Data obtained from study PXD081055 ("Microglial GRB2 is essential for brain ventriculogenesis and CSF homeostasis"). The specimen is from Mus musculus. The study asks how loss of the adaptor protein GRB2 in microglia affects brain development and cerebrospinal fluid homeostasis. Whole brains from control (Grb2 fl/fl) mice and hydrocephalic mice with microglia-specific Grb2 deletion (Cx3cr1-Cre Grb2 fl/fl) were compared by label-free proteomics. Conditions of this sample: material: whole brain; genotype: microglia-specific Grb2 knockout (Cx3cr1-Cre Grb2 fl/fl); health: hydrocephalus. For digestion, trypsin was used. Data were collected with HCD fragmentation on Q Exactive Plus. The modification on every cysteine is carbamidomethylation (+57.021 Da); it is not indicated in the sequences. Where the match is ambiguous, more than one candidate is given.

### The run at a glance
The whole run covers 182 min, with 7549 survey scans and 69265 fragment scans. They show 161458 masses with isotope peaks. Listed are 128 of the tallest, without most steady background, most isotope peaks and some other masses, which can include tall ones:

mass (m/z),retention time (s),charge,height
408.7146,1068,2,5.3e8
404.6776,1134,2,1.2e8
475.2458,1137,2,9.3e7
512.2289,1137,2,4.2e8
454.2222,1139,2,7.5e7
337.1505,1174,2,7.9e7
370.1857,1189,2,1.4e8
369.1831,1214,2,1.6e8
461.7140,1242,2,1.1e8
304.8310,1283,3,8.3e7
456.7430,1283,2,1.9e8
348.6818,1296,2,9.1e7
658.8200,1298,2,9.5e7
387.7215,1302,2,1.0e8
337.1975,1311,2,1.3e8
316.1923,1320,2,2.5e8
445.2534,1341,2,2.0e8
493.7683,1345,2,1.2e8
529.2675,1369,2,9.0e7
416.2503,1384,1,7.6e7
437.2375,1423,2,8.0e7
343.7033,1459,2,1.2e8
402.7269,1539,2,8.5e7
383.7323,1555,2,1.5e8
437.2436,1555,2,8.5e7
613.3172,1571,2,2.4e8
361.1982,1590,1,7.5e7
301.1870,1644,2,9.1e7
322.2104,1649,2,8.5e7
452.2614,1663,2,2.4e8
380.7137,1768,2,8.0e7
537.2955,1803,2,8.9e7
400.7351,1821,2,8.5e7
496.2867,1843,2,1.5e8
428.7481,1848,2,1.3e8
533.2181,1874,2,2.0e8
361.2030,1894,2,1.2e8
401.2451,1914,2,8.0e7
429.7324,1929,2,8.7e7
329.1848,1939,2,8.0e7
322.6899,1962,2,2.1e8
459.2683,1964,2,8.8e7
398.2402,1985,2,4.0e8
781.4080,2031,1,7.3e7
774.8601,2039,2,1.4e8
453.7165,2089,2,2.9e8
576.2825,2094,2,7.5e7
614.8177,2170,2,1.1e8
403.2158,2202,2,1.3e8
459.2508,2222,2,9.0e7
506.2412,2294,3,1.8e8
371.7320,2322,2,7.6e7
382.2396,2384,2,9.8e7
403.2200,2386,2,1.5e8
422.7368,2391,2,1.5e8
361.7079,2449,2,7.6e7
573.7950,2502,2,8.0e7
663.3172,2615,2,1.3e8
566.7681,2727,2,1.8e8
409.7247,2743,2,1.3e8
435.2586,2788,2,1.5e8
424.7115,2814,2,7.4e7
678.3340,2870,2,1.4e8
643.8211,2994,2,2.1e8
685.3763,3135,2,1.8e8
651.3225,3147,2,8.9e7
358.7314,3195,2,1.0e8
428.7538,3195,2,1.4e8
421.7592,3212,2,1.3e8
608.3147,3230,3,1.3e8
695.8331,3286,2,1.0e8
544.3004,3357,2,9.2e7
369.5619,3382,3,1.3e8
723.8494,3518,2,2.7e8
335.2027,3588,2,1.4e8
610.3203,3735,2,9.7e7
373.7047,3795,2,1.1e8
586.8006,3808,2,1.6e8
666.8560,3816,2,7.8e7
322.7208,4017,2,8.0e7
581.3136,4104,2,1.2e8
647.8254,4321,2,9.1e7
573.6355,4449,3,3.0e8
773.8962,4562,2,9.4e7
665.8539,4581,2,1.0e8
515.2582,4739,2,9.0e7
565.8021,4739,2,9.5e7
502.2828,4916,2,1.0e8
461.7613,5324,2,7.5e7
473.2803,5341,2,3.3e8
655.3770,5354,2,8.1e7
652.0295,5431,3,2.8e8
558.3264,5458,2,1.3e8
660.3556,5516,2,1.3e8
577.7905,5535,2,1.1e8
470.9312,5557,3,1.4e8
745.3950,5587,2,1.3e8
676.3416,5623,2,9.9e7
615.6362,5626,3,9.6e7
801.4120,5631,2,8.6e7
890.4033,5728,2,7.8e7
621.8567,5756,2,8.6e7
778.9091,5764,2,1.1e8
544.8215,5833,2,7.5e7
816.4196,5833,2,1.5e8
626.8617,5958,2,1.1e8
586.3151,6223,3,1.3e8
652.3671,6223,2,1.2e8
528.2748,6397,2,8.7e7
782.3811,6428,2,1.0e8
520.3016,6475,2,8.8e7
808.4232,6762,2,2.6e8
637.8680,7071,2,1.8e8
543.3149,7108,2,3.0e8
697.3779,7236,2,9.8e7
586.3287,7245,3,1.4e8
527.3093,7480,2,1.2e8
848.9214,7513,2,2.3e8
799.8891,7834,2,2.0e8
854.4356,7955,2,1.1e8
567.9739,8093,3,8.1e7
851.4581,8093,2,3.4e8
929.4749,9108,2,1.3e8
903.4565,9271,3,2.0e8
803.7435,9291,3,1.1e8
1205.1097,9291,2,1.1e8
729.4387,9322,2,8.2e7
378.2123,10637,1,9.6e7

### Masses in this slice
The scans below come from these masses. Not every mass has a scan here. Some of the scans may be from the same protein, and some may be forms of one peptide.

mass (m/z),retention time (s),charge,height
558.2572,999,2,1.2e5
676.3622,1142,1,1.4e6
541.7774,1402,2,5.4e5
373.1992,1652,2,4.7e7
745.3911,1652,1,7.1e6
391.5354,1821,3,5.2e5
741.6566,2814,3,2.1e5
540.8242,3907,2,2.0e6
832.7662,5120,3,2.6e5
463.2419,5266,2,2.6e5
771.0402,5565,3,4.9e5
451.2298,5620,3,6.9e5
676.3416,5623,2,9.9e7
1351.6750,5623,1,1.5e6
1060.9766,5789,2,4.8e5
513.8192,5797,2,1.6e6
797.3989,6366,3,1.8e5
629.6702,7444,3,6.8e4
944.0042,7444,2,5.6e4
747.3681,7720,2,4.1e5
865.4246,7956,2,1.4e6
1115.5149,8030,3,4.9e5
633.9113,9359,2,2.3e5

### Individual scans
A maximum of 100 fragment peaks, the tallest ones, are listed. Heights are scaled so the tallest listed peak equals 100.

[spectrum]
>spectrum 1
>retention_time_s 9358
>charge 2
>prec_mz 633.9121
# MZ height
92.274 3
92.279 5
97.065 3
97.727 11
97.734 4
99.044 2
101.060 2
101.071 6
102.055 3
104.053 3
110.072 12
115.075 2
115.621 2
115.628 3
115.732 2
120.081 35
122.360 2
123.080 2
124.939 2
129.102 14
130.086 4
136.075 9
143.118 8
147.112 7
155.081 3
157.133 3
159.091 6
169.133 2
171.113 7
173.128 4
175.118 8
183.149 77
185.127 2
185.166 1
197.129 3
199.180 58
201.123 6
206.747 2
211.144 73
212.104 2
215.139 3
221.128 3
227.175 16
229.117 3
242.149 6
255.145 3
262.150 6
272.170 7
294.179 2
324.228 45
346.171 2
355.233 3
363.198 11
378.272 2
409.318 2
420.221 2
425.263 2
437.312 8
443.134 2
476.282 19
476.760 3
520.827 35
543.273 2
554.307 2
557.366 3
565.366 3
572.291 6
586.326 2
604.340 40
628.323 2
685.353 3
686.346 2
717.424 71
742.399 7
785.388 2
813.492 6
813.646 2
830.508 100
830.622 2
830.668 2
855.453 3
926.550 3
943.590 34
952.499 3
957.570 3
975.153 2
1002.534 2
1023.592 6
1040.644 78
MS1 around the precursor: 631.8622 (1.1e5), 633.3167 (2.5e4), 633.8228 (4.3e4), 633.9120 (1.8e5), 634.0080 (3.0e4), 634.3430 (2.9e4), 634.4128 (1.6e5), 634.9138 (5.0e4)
Labelled peaks:
| m/z | ion |
|---|---|
| 175.12 | y1 +R |
| 262.15 | y2 +S |
| 363.20 | y3 +T |
| 476.28 | y4 +L |
| 604.34 | y5 +Q |
| 717.42 | y6 +L |
| 830.51 | y7 +L |
| 943.59 | y8 +L |
| 1040.64 | y9 +P |
| 520.83 | y9^2 |
| 227.18 | b2 +LI |
| 324.23 | b3 +P |
| 437.31 | b4 +L |
| 346.17 | y3-NH3 |
| 586.33 | y5-H2O |
| 199.18 | a2 |
| 409.32 | a4 |
| 183.15 | internal IP-CO |
| 197.13 | internal LT-H2O |
| 211.14 | internal IP |
| 215.14 | internal LT |
| 242.15 | internal LQ |
| 355.23 | internal LLQ |
| 565.37 | internal PLLLQ |
| 101.07 | imm Q |
Assignment: LIPLLLQLTSR
Probability correct: 99%

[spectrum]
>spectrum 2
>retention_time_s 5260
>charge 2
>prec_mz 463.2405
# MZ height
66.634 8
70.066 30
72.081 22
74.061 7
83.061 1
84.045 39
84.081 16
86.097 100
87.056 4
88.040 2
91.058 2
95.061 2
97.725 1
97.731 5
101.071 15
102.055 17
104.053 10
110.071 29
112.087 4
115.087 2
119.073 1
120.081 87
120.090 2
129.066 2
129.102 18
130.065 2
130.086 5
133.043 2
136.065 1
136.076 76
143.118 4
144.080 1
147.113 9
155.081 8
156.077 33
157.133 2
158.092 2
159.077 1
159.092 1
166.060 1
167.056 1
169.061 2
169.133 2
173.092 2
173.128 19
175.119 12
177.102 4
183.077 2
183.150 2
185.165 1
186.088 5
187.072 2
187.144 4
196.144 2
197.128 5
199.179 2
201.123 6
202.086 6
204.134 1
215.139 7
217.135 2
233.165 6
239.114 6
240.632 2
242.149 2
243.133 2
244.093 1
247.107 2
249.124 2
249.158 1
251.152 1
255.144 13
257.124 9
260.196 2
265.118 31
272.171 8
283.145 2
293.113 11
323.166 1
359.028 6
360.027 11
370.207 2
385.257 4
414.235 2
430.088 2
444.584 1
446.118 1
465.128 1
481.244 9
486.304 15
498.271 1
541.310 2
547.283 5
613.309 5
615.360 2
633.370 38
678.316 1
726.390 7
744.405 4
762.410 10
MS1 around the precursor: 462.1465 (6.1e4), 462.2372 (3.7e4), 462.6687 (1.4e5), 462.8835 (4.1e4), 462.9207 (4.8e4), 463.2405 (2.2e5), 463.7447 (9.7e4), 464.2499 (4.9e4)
Labelled peaks:
| m/z | ion |
|---|---|
| 175.12 | y1 +R |
| 272.17 | y2 +P |
| 385.26 | y3 +L |
| 486.30 | y4 +T |
| 633.37 | y5 +F |
| 762.41 | y6 +E |
| 293.11 | b2 +YE |
| 158.09 | y1-NH3 |
| 255.14 | y2-NH3 |
| 615.36 | y5-H2O |
| 744.41 | y6-H2O |
| 265.12 | a2 |
| 187.14 | internal TL-CO |
| 197.13 | internal TL-H2O |
| 215.14 | internal TL |
| 249.12 | internal FT |
| 70.07 | imm P |
| 74.06 | imm T |
| 84.05 | imm E-H2O |
| 86.10 | imm L/I |
| 102.06 | imm E |
| 112.09 | imm R-NH3 |
| 120.08 | imm F |
| 136.08 | imm Y |
Assignment: YEFTLPR
Probability correct: 99%

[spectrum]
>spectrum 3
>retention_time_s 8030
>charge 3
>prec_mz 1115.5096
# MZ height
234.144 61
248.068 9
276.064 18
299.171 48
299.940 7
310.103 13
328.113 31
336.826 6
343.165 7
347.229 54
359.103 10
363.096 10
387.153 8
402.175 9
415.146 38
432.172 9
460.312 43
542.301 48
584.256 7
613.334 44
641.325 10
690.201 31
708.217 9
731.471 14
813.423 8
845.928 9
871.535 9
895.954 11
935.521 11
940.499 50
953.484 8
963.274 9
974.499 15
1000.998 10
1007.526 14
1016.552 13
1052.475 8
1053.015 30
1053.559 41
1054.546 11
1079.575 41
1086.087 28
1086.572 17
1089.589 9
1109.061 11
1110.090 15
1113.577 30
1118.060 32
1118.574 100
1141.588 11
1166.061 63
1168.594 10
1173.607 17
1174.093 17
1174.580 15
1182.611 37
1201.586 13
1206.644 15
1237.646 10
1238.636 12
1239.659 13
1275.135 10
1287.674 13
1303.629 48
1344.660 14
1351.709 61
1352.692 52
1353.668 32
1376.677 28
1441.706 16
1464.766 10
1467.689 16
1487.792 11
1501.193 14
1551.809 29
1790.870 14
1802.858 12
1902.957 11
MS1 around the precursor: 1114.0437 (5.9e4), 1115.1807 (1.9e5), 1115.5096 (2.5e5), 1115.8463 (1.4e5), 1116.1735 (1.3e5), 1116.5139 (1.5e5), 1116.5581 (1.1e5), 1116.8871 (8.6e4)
Labelled peaks:
| m/z | ion |
|---|---|
| 234.14 | y2 +SK |
| 347.23 | y3 +I |
| 460.31 | y4 +L |
| 731.47 | y7 +GTL |
| 935.52 | y9 +GM[+15.9949] |
| 1079.58 | y11 +GS |
| 1237.65 | y13 +GT |
| 1351.71 | y15 +GG |
| 1464.77 | y16 +L |
| 1551.81 | y17 +S |
| 1118.57 | y23^2 |
| 1182.61 | y24^2 +Q |
| 1376.68 | y27^2 +DCL |
| 708.22 | b6 |
| 1007.53 | y21-H2O^2 |
| 1086.57 | y23-CH4SO^2 |
| 1173.61 | y24-H2O^2 |
| 1174.09 | y24-NH3^2 |
| 328.11 | b3-H2O |
| 415.15 | b4-H2O |
| 690.20 | b6-H2O |
| 299.17 | internal LQG |
| 363.10 | internal SCD |
Assignment: ESESCDCLQGFQ[+0.9840]LTHSLGGGTGSGM[+15.9949]GTLLISK
Probability correct: 55%
Other contenders: ESESCDCLQ[+0.9840]GFQLTHSLGGGTGSGM[+15.9949]GTLLISK (prob. 15%)
The fragments leave the site open.

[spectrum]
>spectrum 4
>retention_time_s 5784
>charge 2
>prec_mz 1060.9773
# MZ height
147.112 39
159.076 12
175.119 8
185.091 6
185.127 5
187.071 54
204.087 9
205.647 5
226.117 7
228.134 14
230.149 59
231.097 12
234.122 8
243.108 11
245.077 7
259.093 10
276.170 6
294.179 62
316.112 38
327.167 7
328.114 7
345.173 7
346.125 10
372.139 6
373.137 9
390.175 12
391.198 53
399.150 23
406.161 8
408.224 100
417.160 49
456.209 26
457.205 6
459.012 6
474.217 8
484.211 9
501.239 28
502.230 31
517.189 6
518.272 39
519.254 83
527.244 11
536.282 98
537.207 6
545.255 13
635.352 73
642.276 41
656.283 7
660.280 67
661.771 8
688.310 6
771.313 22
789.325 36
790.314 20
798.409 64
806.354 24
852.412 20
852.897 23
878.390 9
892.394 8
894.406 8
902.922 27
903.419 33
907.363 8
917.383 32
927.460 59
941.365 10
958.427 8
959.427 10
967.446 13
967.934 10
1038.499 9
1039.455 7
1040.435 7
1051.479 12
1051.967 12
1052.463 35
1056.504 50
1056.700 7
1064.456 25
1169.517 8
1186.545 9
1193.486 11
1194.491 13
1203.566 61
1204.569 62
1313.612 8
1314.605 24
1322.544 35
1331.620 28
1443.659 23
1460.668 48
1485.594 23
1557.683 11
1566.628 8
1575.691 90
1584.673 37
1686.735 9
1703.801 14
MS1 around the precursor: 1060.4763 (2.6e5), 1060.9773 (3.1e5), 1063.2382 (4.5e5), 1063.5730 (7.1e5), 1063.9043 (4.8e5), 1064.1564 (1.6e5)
Labelled peaks: no assignments
Assignment: no confident match

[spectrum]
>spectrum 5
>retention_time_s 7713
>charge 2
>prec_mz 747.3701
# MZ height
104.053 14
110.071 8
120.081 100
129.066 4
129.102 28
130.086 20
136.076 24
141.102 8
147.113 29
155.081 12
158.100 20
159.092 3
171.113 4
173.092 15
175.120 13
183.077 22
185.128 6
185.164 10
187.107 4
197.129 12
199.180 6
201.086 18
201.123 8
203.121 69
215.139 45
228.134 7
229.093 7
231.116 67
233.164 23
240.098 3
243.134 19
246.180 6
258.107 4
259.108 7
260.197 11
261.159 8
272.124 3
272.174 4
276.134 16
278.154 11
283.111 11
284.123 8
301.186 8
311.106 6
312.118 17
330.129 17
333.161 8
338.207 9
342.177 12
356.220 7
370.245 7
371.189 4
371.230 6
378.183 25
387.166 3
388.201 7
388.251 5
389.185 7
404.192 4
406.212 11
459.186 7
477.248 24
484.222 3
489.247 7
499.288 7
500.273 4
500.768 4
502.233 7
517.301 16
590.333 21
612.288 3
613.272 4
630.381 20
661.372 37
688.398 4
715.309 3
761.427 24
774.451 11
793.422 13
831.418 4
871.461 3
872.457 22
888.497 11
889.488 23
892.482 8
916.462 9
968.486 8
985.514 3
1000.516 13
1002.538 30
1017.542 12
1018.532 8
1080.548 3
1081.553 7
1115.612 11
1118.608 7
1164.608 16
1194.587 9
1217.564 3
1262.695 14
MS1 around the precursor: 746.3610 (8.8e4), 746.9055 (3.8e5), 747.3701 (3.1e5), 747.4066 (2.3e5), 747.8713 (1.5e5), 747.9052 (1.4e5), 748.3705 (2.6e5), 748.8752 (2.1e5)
Labelled peaks:
| m/z | ion |
|---|---|
| 147.11 | y1 +K |
| 260.20 | y2 +L |
| 388.25 | y3 +Q |
| 517.30 | y4 +E |
| 630.38 | y5 +L |
| 761.43 | y6 +M |
| 889.49 | y7 +Q |
| 1017.54 | y8 +Q |
| 1164.61 | y9 +F |
| 201.09 | b2 +EA |
| 330.13 | b3 +E |
| 129.10 | y1-H2O |
| 130.09 | y1-NH3 |
| 370.25 | y3-H2O |
| 371.23 | y3-NH3 |
| 499.29 | y4-H2O |
| 500.27 | y4-NH3 |
| 871.46 | y7-H2O |
| 872.46 | y7-NH3 |
| 1000.52 | y8-NH3 |
| 500.77 | y8-NH3^2 |
| 183.08 | b2-H2O |
| 312.12 | b3-H2O |
| 459.19 | b4-H2O |
| 715.31 | b6-H2O |
| 173.09 | a2 |
| 404.19 | internal FQQ |
| 502.23 | internal QMLE |
| 104.05 | imm M |
| 120.08 | imm F |
Assignment: EAEFQQMLEQLK
Probability correct: 99%
Probably co-isolated: MVFINNIALAQMK [z=2] - b2 231.12, y2 278.15, b3 378.18, y3 406.21, y4 477.25, y5 590.33, y6 661.37, y7 774.45, y8 888.50, y9 1002.54, y11 1262.70

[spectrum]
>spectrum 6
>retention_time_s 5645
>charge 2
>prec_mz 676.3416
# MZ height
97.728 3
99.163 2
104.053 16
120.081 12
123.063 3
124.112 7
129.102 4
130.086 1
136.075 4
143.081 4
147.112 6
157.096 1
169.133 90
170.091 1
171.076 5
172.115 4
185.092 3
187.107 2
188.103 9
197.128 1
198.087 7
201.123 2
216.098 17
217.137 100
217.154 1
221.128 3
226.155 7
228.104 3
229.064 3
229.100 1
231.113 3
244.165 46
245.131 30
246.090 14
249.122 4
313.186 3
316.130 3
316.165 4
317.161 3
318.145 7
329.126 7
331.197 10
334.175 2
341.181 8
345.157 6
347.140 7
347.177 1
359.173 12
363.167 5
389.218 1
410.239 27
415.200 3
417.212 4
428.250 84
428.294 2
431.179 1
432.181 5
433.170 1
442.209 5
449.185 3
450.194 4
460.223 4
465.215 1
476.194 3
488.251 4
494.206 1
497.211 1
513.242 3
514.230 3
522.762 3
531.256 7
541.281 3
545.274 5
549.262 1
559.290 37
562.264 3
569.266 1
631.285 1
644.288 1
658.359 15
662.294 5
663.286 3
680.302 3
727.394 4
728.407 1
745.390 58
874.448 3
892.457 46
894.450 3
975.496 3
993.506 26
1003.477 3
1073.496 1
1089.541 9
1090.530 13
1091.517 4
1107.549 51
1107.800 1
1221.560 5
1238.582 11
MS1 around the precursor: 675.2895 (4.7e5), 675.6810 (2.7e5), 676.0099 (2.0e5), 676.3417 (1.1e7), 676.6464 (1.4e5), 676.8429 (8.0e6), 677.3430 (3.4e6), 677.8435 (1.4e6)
Labelled peaks:
| m/z | ion |
|---|---|
| 147.11 | y1 +K |
| 244.17 | y2 +P |
| 331.20 | y3 +S |
| 428.25 | y4 +P |
| 559.29 | y5 +M |
| 658.36 | y6 +V |
| 745.39 | y7 +S |
| 892.46 | y8 +F |
| 993.51 | y9 +T |
| 1107.55 | y10 +N |
| 1238.58 | y11 +M |
| 245.13 | b2 +IM |
| 359.17 | b3 +N |
| 460.22 | b4 +T |
| 129.10 | y1-H2O |
| 130.09 | y1-NH3 |
| 226.16 | y2-H2O |
| 313.19 | y3-H2O |
| 410.24 | y4-H2O |
| 541.28 | y5-H2O |
| 874.45 | y8-H2O |
| 975.50 | y9-H2O |
| 488.25 | y9-H2O^2 |
| 1089.54 | y10-H2O |
| 1090.53 | y10-NH3 |
| 545.27 | y10-H2O^2 |
| 1221.56 | y11-NH3 |
| 442.21 | b4-H2O |
| 1003.48 | b9-H2O |
| 217.14 | a2 |
| 157.10 | internal PS-CO |
| 185.09 | internal PS |
| 187.11 | internal SV |
| 188.10 | internal NT-CO |
| 198.09 | internal NT-H2O |
| 216.10 | internal NT |
| 221.13 | internal TF-CO |
| 229.10 | internal MP |
| 231.11 | internal TF-H2O |
| 246.09 | internal MN |
| 249.12 | internal TF |
| 316.13 | internal MPS |
| 316.17 | internal FSV-H2O |
| 318.15 | internal SVM |
| 329.13 | internal MNT-H2O |
| 334.18 | internal FSV |
| 345.16 | internal NTF-H2O |
| 347.14 | internal MNT |
| 363.17 | internal NTF |
| 415.20 | internal SVMP |
| 465.22 | internal FSVM |
| 494.21 | internal MNTF |
| 104.05 | imm M |
| 120.08 | imm F |
Assignment: IMNTFSVMPSPK
Probability correct: 99%

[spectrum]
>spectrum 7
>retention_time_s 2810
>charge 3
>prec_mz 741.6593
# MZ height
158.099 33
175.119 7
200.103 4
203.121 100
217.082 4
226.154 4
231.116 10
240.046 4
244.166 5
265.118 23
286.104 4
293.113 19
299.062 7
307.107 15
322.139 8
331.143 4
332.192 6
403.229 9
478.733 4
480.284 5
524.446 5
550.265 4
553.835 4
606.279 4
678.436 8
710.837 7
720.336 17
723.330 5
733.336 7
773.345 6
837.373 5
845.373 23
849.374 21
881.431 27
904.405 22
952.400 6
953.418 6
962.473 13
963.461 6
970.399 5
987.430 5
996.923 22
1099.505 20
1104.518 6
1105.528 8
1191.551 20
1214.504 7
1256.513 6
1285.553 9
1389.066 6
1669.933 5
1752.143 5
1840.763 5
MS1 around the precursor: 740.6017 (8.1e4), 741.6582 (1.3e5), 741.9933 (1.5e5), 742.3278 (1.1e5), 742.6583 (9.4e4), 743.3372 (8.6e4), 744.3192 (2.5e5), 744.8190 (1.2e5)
Labelled peaks:
| m/z | ion |
|---|---|
| 332.19 | y3 +GQK |
| 403.23 | y4 +A |
| 720.34 | y7 +GME |
| 849.37 | y8 +E |
| 550.27 | y10^2 +HL |
| 773.35 | y14^2 |
| 845.37 | y16^2 +GS |
| 953.42 | y18^2 +SE |
| 996.92 | y19^2 +S |
| 231.12 | b2 +MV |
| 606.28 | y11-NH3^2 |
| 203.12 | a2 |
| 217.08 | internal SE |
Assignment: MVSSEGSTESEHLEGMEAGQK
Probability correct: 99%

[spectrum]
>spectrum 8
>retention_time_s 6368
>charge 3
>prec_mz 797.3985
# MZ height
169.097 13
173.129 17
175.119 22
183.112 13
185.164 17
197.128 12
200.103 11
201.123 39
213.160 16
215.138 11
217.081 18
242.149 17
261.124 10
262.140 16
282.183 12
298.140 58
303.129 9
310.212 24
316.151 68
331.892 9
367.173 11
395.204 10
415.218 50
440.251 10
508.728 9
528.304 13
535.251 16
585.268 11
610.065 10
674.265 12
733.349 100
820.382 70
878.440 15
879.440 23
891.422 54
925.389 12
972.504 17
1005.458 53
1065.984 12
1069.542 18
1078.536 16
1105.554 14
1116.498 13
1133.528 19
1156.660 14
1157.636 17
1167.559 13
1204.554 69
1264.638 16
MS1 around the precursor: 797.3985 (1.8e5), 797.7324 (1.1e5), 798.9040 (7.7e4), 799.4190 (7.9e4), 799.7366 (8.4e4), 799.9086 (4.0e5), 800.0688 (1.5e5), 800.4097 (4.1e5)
Labelled peaks:
| m/z | ion |
|---|---|
| 262.14 | y2 +DK |
| 535.25 | y4 +SW |
| 733.35 | y6 +PT |
| 367.17 | y6^2 |
| 820.38 | y7 +S |
| 891.42 | y8 +A |
| 1005.46 | y9 +N |
| 1133.53 | y10 +Q |
| 1204.55 | y11 +A |
| 316.15 | b3 +VSE |
| 415.22 | b4 +V |
| 528.30 | b5 +I |
| 1116.50 | y10-NH3 |
| 169.10 | b2-H2O |
| 298.14 | b3-H2O |
| 1069.54 | b11-H2O |
| 173.13 | internal TV-CO |
| 183.11 | internal TV-H2O |
| 185.16 | internal VI-CO |
| 200.10 | internal AQ |
| 201.12 | internal TV |
| 213.16 | internal VI |
| 217.08 | internal SE |
| 303.13 | internal SNT |
Assignment: VSEVIGTVSNTVAQNASPTSWDK
Probability correct: 99%

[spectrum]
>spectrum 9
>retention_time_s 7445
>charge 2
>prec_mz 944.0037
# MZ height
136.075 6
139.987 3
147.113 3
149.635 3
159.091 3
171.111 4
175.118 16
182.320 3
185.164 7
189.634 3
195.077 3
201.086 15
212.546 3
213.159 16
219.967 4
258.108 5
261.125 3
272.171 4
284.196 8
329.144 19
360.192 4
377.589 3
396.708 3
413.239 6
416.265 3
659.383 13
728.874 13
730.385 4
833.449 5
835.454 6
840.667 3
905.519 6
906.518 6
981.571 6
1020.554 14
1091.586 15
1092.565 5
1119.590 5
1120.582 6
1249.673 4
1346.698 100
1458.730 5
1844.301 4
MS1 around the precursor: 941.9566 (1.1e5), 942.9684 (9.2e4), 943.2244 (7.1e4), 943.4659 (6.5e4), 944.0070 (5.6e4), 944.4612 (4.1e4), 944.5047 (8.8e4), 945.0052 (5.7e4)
Labelled peaks:
| m/z | ion |
|---|---|
| 175.12 | y1 +R |
| 416.27 | y3 +LQ |
| 659.38 | y6 +AAT |
| 905.52 | y8 +FV |
| 1020.55 | y9 +D |
| 1091.59 | y10 +A |
| 1249.67 | y12 +SA |
| 1346.70 | y13 +P |
| 213.16 | b2 +VL |
| 284.20 | b3 +A |
| 413.24 | b4 +E |
| 728.87 | y14-H2O^2 |
| 185.16 | a2 |
| 171.11 | internal VA |
| 201.09 | internal AE |
| 258.11 | internal EQ |
| 329.14 | internal AEQ |
| 906.52 | y8 M+1 |
Assignment: VLAEQPSAADFVAATLQR
Probability correct: 99%

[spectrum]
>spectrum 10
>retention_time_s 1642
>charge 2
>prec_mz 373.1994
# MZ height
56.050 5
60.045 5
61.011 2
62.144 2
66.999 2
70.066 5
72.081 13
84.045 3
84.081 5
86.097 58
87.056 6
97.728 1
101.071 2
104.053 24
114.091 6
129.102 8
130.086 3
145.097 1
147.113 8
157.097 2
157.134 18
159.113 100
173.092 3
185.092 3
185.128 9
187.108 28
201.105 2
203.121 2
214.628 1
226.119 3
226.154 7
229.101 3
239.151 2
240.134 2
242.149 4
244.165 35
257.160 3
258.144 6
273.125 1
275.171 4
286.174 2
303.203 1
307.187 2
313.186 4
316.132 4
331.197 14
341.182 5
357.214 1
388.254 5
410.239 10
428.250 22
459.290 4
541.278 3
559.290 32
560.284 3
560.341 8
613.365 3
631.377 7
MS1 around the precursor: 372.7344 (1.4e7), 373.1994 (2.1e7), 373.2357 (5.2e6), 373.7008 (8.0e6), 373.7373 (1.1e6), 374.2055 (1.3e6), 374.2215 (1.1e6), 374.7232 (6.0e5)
Relative to scan 6, this peptide measures about 606.28 Da lighter. The peaks in common include scan 6's y1, y2, y3, y4 and y5.
Labelled peaks:
| m/z | ion |
|---|---|
| 147.11 | y1 +K |
| 244.17 | y2 +P |
| 331.20 | y3 +S |
| 428.25 | y4 +P |
| 214.63 | y4^2 |
| 559.29 | y5 +M |
| 187.11 | b2 +SV |
| 129.10 | y1-H2O |
| 130.09 | y1-NH3 |
| 226.15 | y2-H2O |
| 313.19 | y3-H2O |
| 410.24 | y4-H2O |
| 541.28 | y5-H2O |
| 60.05 | a1 |
| 159.11 | a2 |
| 157.10 | internal PS-CO |
| 185.09 | internal PS |
| 201.11 | internal MP-CO |
| 229.10 | internal MP |
| 316.13 | internal MPS |
| 70.07 | imm P |
| 72.08 | imm V |
| 84.08 | imm K-NH3 |
| 104.05 | imm M |
Assignment: SVMPSPK
Probability correct: 99%

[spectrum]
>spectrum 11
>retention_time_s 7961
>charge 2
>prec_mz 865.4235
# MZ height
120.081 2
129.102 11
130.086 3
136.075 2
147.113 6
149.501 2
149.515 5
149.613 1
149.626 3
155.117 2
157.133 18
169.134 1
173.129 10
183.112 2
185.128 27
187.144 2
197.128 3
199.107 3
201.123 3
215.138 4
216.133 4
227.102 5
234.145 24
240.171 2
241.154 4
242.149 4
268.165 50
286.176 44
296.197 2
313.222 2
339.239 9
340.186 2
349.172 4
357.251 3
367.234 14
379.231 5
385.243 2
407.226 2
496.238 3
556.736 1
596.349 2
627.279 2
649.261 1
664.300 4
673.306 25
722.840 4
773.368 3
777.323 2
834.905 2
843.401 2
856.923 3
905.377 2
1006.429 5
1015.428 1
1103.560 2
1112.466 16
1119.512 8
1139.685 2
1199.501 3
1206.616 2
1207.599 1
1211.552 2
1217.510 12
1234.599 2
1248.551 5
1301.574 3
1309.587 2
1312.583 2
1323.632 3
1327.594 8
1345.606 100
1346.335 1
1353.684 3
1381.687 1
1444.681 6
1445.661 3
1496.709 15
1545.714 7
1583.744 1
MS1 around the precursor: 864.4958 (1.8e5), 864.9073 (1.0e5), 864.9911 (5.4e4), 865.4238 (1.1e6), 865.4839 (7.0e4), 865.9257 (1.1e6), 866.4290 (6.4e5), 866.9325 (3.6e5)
Labelled peaks: no assignments
Assignment: no peptide assigned

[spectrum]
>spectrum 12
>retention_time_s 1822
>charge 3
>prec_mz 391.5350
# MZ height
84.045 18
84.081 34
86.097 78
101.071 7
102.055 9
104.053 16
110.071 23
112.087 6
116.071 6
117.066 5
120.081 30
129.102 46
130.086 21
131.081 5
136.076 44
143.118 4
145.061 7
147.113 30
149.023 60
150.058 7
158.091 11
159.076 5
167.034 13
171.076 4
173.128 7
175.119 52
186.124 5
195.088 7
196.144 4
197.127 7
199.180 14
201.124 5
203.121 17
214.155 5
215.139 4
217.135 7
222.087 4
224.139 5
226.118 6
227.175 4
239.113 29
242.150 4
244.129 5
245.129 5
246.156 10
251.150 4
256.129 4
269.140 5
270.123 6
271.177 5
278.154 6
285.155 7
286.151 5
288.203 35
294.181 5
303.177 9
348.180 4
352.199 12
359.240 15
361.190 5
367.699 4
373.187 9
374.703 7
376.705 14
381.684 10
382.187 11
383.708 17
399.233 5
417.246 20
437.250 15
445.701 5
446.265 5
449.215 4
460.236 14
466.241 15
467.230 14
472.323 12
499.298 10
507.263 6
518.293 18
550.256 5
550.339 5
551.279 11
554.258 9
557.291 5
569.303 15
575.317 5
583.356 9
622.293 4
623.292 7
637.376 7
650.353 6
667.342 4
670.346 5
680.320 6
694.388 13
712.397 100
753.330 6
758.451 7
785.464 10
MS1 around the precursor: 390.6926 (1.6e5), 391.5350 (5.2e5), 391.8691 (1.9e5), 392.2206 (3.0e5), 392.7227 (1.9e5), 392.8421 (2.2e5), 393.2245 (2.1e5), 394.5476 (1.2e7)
Labelled peaks:
| m/z | ion |
|---|---|
| 175.12 | y1 +R |
| 288.20 | y2 +L |
| 417.25 | y3 +E |
| 518.29 | y4 +T |
| 239.11 | b2 +TH |
| 352.20 | b3 +I |
| 467.23 | b4 +D |
| 158.09 | y1-NH3 |
| 271.18 | y2-NH3 |
| 399.23 | y3-H2O |
| 449.22 | b4-H2O |
| 550.26 | b5-H2O |
| 84.05 | imm E-H2O |
| 86.10 | imm L/I |
| 102.06 | imm E |
| 110.07 | imm H |
| 112.09 | imm R-NH3 |
Assignment: THIDTSTELR
Probability correct: 99%

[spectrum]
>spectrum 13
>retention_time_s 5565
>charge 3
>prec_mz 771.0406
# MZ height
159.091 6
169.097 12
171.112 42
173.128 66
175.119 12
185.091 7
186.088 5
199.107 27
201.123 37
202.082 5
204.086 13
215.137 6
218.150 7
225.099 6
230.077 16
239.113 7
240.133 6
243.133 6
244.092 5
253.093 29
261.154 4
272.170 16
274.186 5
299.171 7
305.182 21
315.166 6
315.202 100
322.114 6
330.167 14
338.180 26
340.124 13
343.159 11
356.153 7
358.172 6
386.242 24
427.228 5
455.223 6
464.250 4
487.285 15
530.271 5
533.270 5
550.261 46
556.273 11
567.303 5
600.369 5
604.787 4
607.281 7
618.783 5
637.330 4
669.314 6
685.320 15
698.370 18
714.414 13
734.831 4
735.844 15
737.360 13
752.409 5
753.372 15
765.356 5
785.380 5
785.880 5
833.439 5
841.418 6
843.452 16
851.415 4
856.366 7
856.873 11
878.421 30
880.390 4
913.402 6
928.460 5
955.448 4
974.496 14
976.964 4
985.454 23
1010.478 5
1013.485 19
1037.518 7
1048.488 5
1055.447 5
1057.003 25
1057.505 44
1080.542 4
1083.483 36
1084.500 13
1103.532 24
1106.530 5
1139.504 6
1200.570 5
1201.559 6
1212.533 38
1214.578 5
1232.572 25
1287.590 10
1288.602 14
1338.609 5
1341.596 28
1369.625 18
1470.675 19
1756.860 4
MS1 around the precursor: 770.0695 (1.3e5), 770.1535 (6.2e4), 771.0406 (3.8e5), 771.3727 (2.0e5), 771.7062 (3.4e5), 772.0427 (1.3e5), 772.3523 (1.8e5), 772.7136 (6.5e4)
Labelled peaks:
| m/z | ion |
|---|---|
| 218.15 | y2 +AK |
| 315.20 | y3 +P |
| 386.24 | y4 +A |
| 487.29 | y5 +T |
| 600.37 | y6 +L |
| 714.41 | y7 +N |
| 843.45 | y8 +E |
| 974.50 | y9 +M |
| 1103.53 | y10 +E |
| 1232.57 | y11 +E |
| 1369.63 | y12 +H |
| 685.32 | y12^2 |
| 1470.68 | y13 +T |
| 735.84 | y13^2 |
| 785.38 | y14^2 +V |
| 878.42 | y15^2 +W |
| 1013.49 | y18^2 +GNV |
| 1057.00 | y19^2 +S |
| 199.11 | b2 +TP |
| 343.16 | b4 +SG |
| 556.27 | b6 +NV |
| 841.42 | b8 +WV |
| 604.79 | b11^2 +THE |
| 669.31 | b12^2 +E |
| 734.83 | b13^2 +M |
| 856.37 | b15^2 +EN |
| 201.12 | y2-NH3 |
| 1214.58 | y11-H2O |
| 1048.49 | y19-NH3^2 |
| 171.11 | a2 |
| 315.17 | a4 |
| 765.36 | precursor-NH3^3 |
| 169.10 | internal AP |
| 185.09 | internal PS |
| 215.14 | internal LT |
| 239.11 | internal TH |
| 240.13 | internal APA |
| 244.09 | internal EN |
| 338.18 | internal VTH |
| 356.15 | internal PSGN |
| 358.17 | internal SGNV |
| 455.22 | internal PSGNV |
| 159.09 | imm W |
| 785.88 | y14^2 M+1 |
| 856.87 | b15^2 M+1 |
| 1057.51 | y19^2 M+1 |
Assignment: TPSGNVWVTHEEMENLTAPAK
Probability correct: 99%

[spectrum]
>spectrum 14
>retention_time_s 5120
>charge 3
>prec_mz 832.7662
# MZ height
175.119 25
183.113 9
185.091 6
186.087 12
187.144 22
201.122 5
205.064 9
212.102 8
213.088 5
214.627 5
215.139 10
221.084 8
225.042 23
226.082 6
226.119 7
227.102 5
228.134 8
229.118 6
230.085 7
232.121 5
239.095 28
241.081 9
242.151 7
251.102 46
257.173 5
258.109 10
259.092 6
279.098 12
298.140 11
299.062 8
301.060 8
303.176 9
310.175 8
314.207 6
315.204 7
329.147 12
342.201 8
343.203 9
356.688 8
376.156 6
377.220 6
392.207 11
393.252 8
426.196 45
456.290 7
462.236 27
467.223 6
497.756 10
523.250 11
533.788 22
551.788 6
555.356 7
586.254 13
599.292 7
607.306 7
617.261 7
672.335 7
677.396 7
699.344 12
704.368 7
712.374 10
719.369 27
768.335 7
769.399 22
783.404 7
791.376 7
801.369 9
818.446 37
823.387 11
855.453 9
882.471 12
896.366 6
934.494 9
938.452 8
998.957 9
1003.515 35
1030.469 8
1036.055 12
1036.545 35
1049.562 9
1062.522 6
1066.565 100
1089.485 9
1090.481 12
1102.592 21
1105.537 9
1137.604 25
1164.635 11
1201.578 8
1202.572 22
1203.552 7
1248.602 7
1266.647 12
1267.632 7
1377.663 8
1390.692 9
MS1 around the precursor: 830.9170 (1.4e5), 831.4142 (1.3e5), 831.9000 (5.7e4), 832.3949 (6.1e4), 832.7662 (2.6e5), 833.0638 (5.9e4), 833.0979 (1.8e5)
Labelled peaks:
| m/z | ion |
|---|---|
| 599.29 | y5 |
| 712.37 | y6 +L |
| 356.69 | y6^2 |
| 769.40 | y7 +G |
| 882.47 | y8 +I |
| 1066.57 | y10 +PS |
| 533.79 | y10^2 |
| 1137.60 | y11 +A |
| 1266.65 | y12 +E |
| 1036.06 | y20^2 |
| 298.14 | b3 +PAE |
| 426.20 | b4 +Q |
| 523.25 | b5 +P |
| 719.37 | b7 +PV |
| 818.45 | b8 +V |
| 1003.52 | b10 +GQ |
| 1102.59 | b11 +V |
| 1377.66 | y13-NH3 |
| 329.15 | internal AEQ |
| 393.25 | internal PPVV |
Assignment: PAEQPPVVGQVQEAPSIGLNNSHK
Probability correct: 99%

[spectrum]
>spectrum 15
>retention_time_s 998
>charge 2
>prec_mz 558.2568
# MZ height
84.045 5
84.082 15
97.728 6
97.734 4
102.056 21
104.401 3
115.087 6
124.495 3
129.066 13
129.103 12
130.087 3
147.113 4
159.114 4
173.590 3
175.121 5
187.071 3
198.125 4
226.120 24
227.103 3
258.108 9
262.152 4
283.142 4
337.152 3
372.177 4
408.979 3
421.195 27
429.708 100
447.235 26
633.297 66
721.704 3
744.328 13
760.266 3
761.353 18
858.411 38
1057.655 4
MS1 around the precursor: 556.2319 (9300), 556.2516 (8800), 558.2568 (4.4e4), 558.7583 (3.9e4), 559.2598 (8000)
Labelled peaks:
| m/z | ion |
|---|---|
| 175.12 | y1 +R |
| 262.15 | y2 +S |
| 447.24 | y4 +GQ |
| 633.30 | y6 +GE |
| 761.35 | y7 +Q |
| 858.41 | y8 +P |
| 429.71 | y8^2 |
| 129.07 | b2 +AG |
| 258.11 | b3 +E |
| 744.33 | y7-NH3 |
| 372.18 | y7-H2O^2 |
| 421.20 | y8-NH3^2 |
| 337.15 | b4-H2O |
| 187.07 | internal GE |
| 198.13 | internal PQ-CO |
| 226.12 | internal PQ |
| 227.10 | internal EP |
| 283.14 | internal PQG |
| 84.05 | imm E-H2O |
| 102.06 | imm E |
Assignment: AGEPQGEGQSR
Probability correct: 99%

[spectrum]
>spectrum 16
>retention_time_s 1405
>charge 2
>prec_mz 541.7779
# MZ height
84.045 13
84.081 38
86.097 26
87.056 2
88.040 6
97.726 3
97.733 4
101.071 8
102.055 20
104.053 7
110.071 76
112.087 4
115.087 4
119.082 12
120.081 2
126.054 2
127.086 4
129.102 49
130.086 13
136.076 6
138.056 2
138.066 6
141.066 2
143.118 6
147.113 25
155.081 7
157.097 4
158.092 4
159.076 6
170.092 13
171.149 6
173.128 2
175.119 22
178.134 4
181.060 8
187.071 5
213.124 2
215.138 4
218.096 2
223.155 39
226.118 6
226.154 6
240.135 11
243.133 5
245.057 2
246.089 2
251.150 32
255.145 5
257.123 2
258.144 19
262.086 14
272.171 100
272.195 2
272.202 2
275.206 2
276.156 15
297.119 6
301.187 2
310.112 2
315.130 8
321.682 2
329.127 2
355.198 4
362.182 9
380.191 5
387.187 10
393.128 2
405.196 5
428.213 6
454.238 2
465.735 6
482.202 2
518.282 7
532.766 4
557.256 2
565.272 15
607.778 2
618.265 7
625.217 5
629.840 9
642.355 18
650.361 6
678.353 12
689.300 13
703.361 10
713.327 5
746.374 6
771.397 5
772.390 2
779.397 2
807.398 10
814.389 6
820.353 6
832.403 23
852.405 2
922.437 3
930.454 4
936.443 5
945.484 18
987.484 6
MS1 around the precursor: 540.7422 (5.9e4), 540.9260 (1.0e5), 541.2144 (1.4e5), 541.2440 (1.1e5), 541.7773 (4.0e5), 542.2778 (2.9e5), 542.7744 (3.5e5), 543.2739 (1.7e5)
Labelled peaks:
| m/z | ion |
|---|---|
| 147.11 | y1 +K |
| 276.16 | y2 +E |
| 405.20 | y3 +E |
| 518.28 | y4 +L |
| 703.36 | y6 +GQ |
| 832.40 | y7 +E |
| 945.48 | y8 +L |
| 251.15 | b2 +HL |
| 380.19 | b3 +E |
| 565.27 | b5 +GQ |
| 678.35 | b6 +L |
| 807.40 | b7 +E |
| 936.44 | b8 +E |
| 129.10 | y1-H2O |
| 130.09 | y1-NH3 |
| 258.14 | y2-H2O |
| 387.19 | y3-H2O |
| 814.39 | y7-H2O |
| 362.18 | b3-H2O |
| 223.16 | a2 |
| 650.36 | a6 |
| 532.77 | precursor-H2O^2 |
| 297.12 | internal EGQ-H2O |
| 315.13 | internal EGQ |
| 428.21 | internal LEGQ |
| 84.05 | imm E-H2O |
| 84.08 | imm K-NH3 |
| 86.10 | imm L/I |
| 101.07 | imm Q |
| 102.06 | imm E |
| 110.07 | imm H |
Assignment: HLEGQLEEK
Probability correct: 99%

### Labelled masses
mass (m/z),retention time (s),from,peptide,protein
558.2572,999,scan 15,AGEPQGEGQSR,Prrt3
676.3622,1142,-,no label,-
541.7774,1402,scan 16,HLEGQLEEK,Ppfia2
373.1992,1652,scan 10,SVMPSPK,Tubb2a (or a close relative)
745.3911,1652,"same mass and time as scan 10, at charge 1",SVMPSPK,Tubb2a (or a close relative)
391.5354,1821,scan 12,THIDTSTELR,Ppfia2
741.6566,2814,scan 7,MVSSEGSTESEHLEGMEAGQK,Ppfia2
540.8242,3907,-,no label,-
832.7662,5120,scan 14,PAEQPPVVGQVQEAPSIGLNNSHK,Arhgap32
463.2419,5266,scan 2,YEFTLPR,Shisa7
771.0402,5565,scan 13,TPSGNVWVTHEEMENLTAPAK,Ppfia2
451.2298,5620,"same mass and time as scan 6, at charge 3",IMNTFSVMPSPK,Tubb2a (or a close relative)
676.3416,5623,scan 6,IMNTFSVMPSPK,Tubb2a (or a close relative)
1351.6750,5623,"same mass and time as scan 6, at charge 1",IMNTFSVMPSPK,Tubb2a (or a close relative)
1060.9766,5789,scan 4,no label,-
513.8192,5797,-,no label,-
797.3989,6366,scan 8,VSEVIGTVSNTVAQNASPTSWDK,Arhgap32
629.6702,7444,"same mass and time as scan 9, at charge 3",VLAEQPSAADFVAATLQR,Arhgap32
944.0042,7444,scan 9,VLAEQPSAADFVAATLQR,Arhgap32
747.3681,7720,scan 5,EAEFQQMLEQLK,Scn2a (or a close relative)
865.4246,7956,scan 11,no label,-
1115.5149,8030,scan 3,ESESCDCLQGFQ[+0.9840]LTHSLGGGTGSGM[+15.9949]GTLLISK (uncertain),"Tubb2a (or a close relative), if the peptide is right"
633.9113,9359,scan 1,LIPLLLQLTSR,Nomo1

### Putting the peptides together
- Scans 6 and 10: 2 peptides of Tubulin beta-2A chain (Tubb2a, Q7TMM9). These scans cover residues 163-174 of its 445 residues. Each could also come from a close relative. Scan 3 may belong here too.
- Scans 7, 12, 13 and 16: 4 peptides of Liprin-alpha-2 (Ppfia2, Q8BSS9). These scans cover residues 230-250, 436-444, 547-556 and 975-995 of its 1257 residues.
- Scans 8, 9 and 14: 3 peptides of Rho GTPase-activating protein 32 (Arhgap32, Q811P8). These scans cover residues 919-941, 1285-1302 and 1318-1341 of its 2089 residues.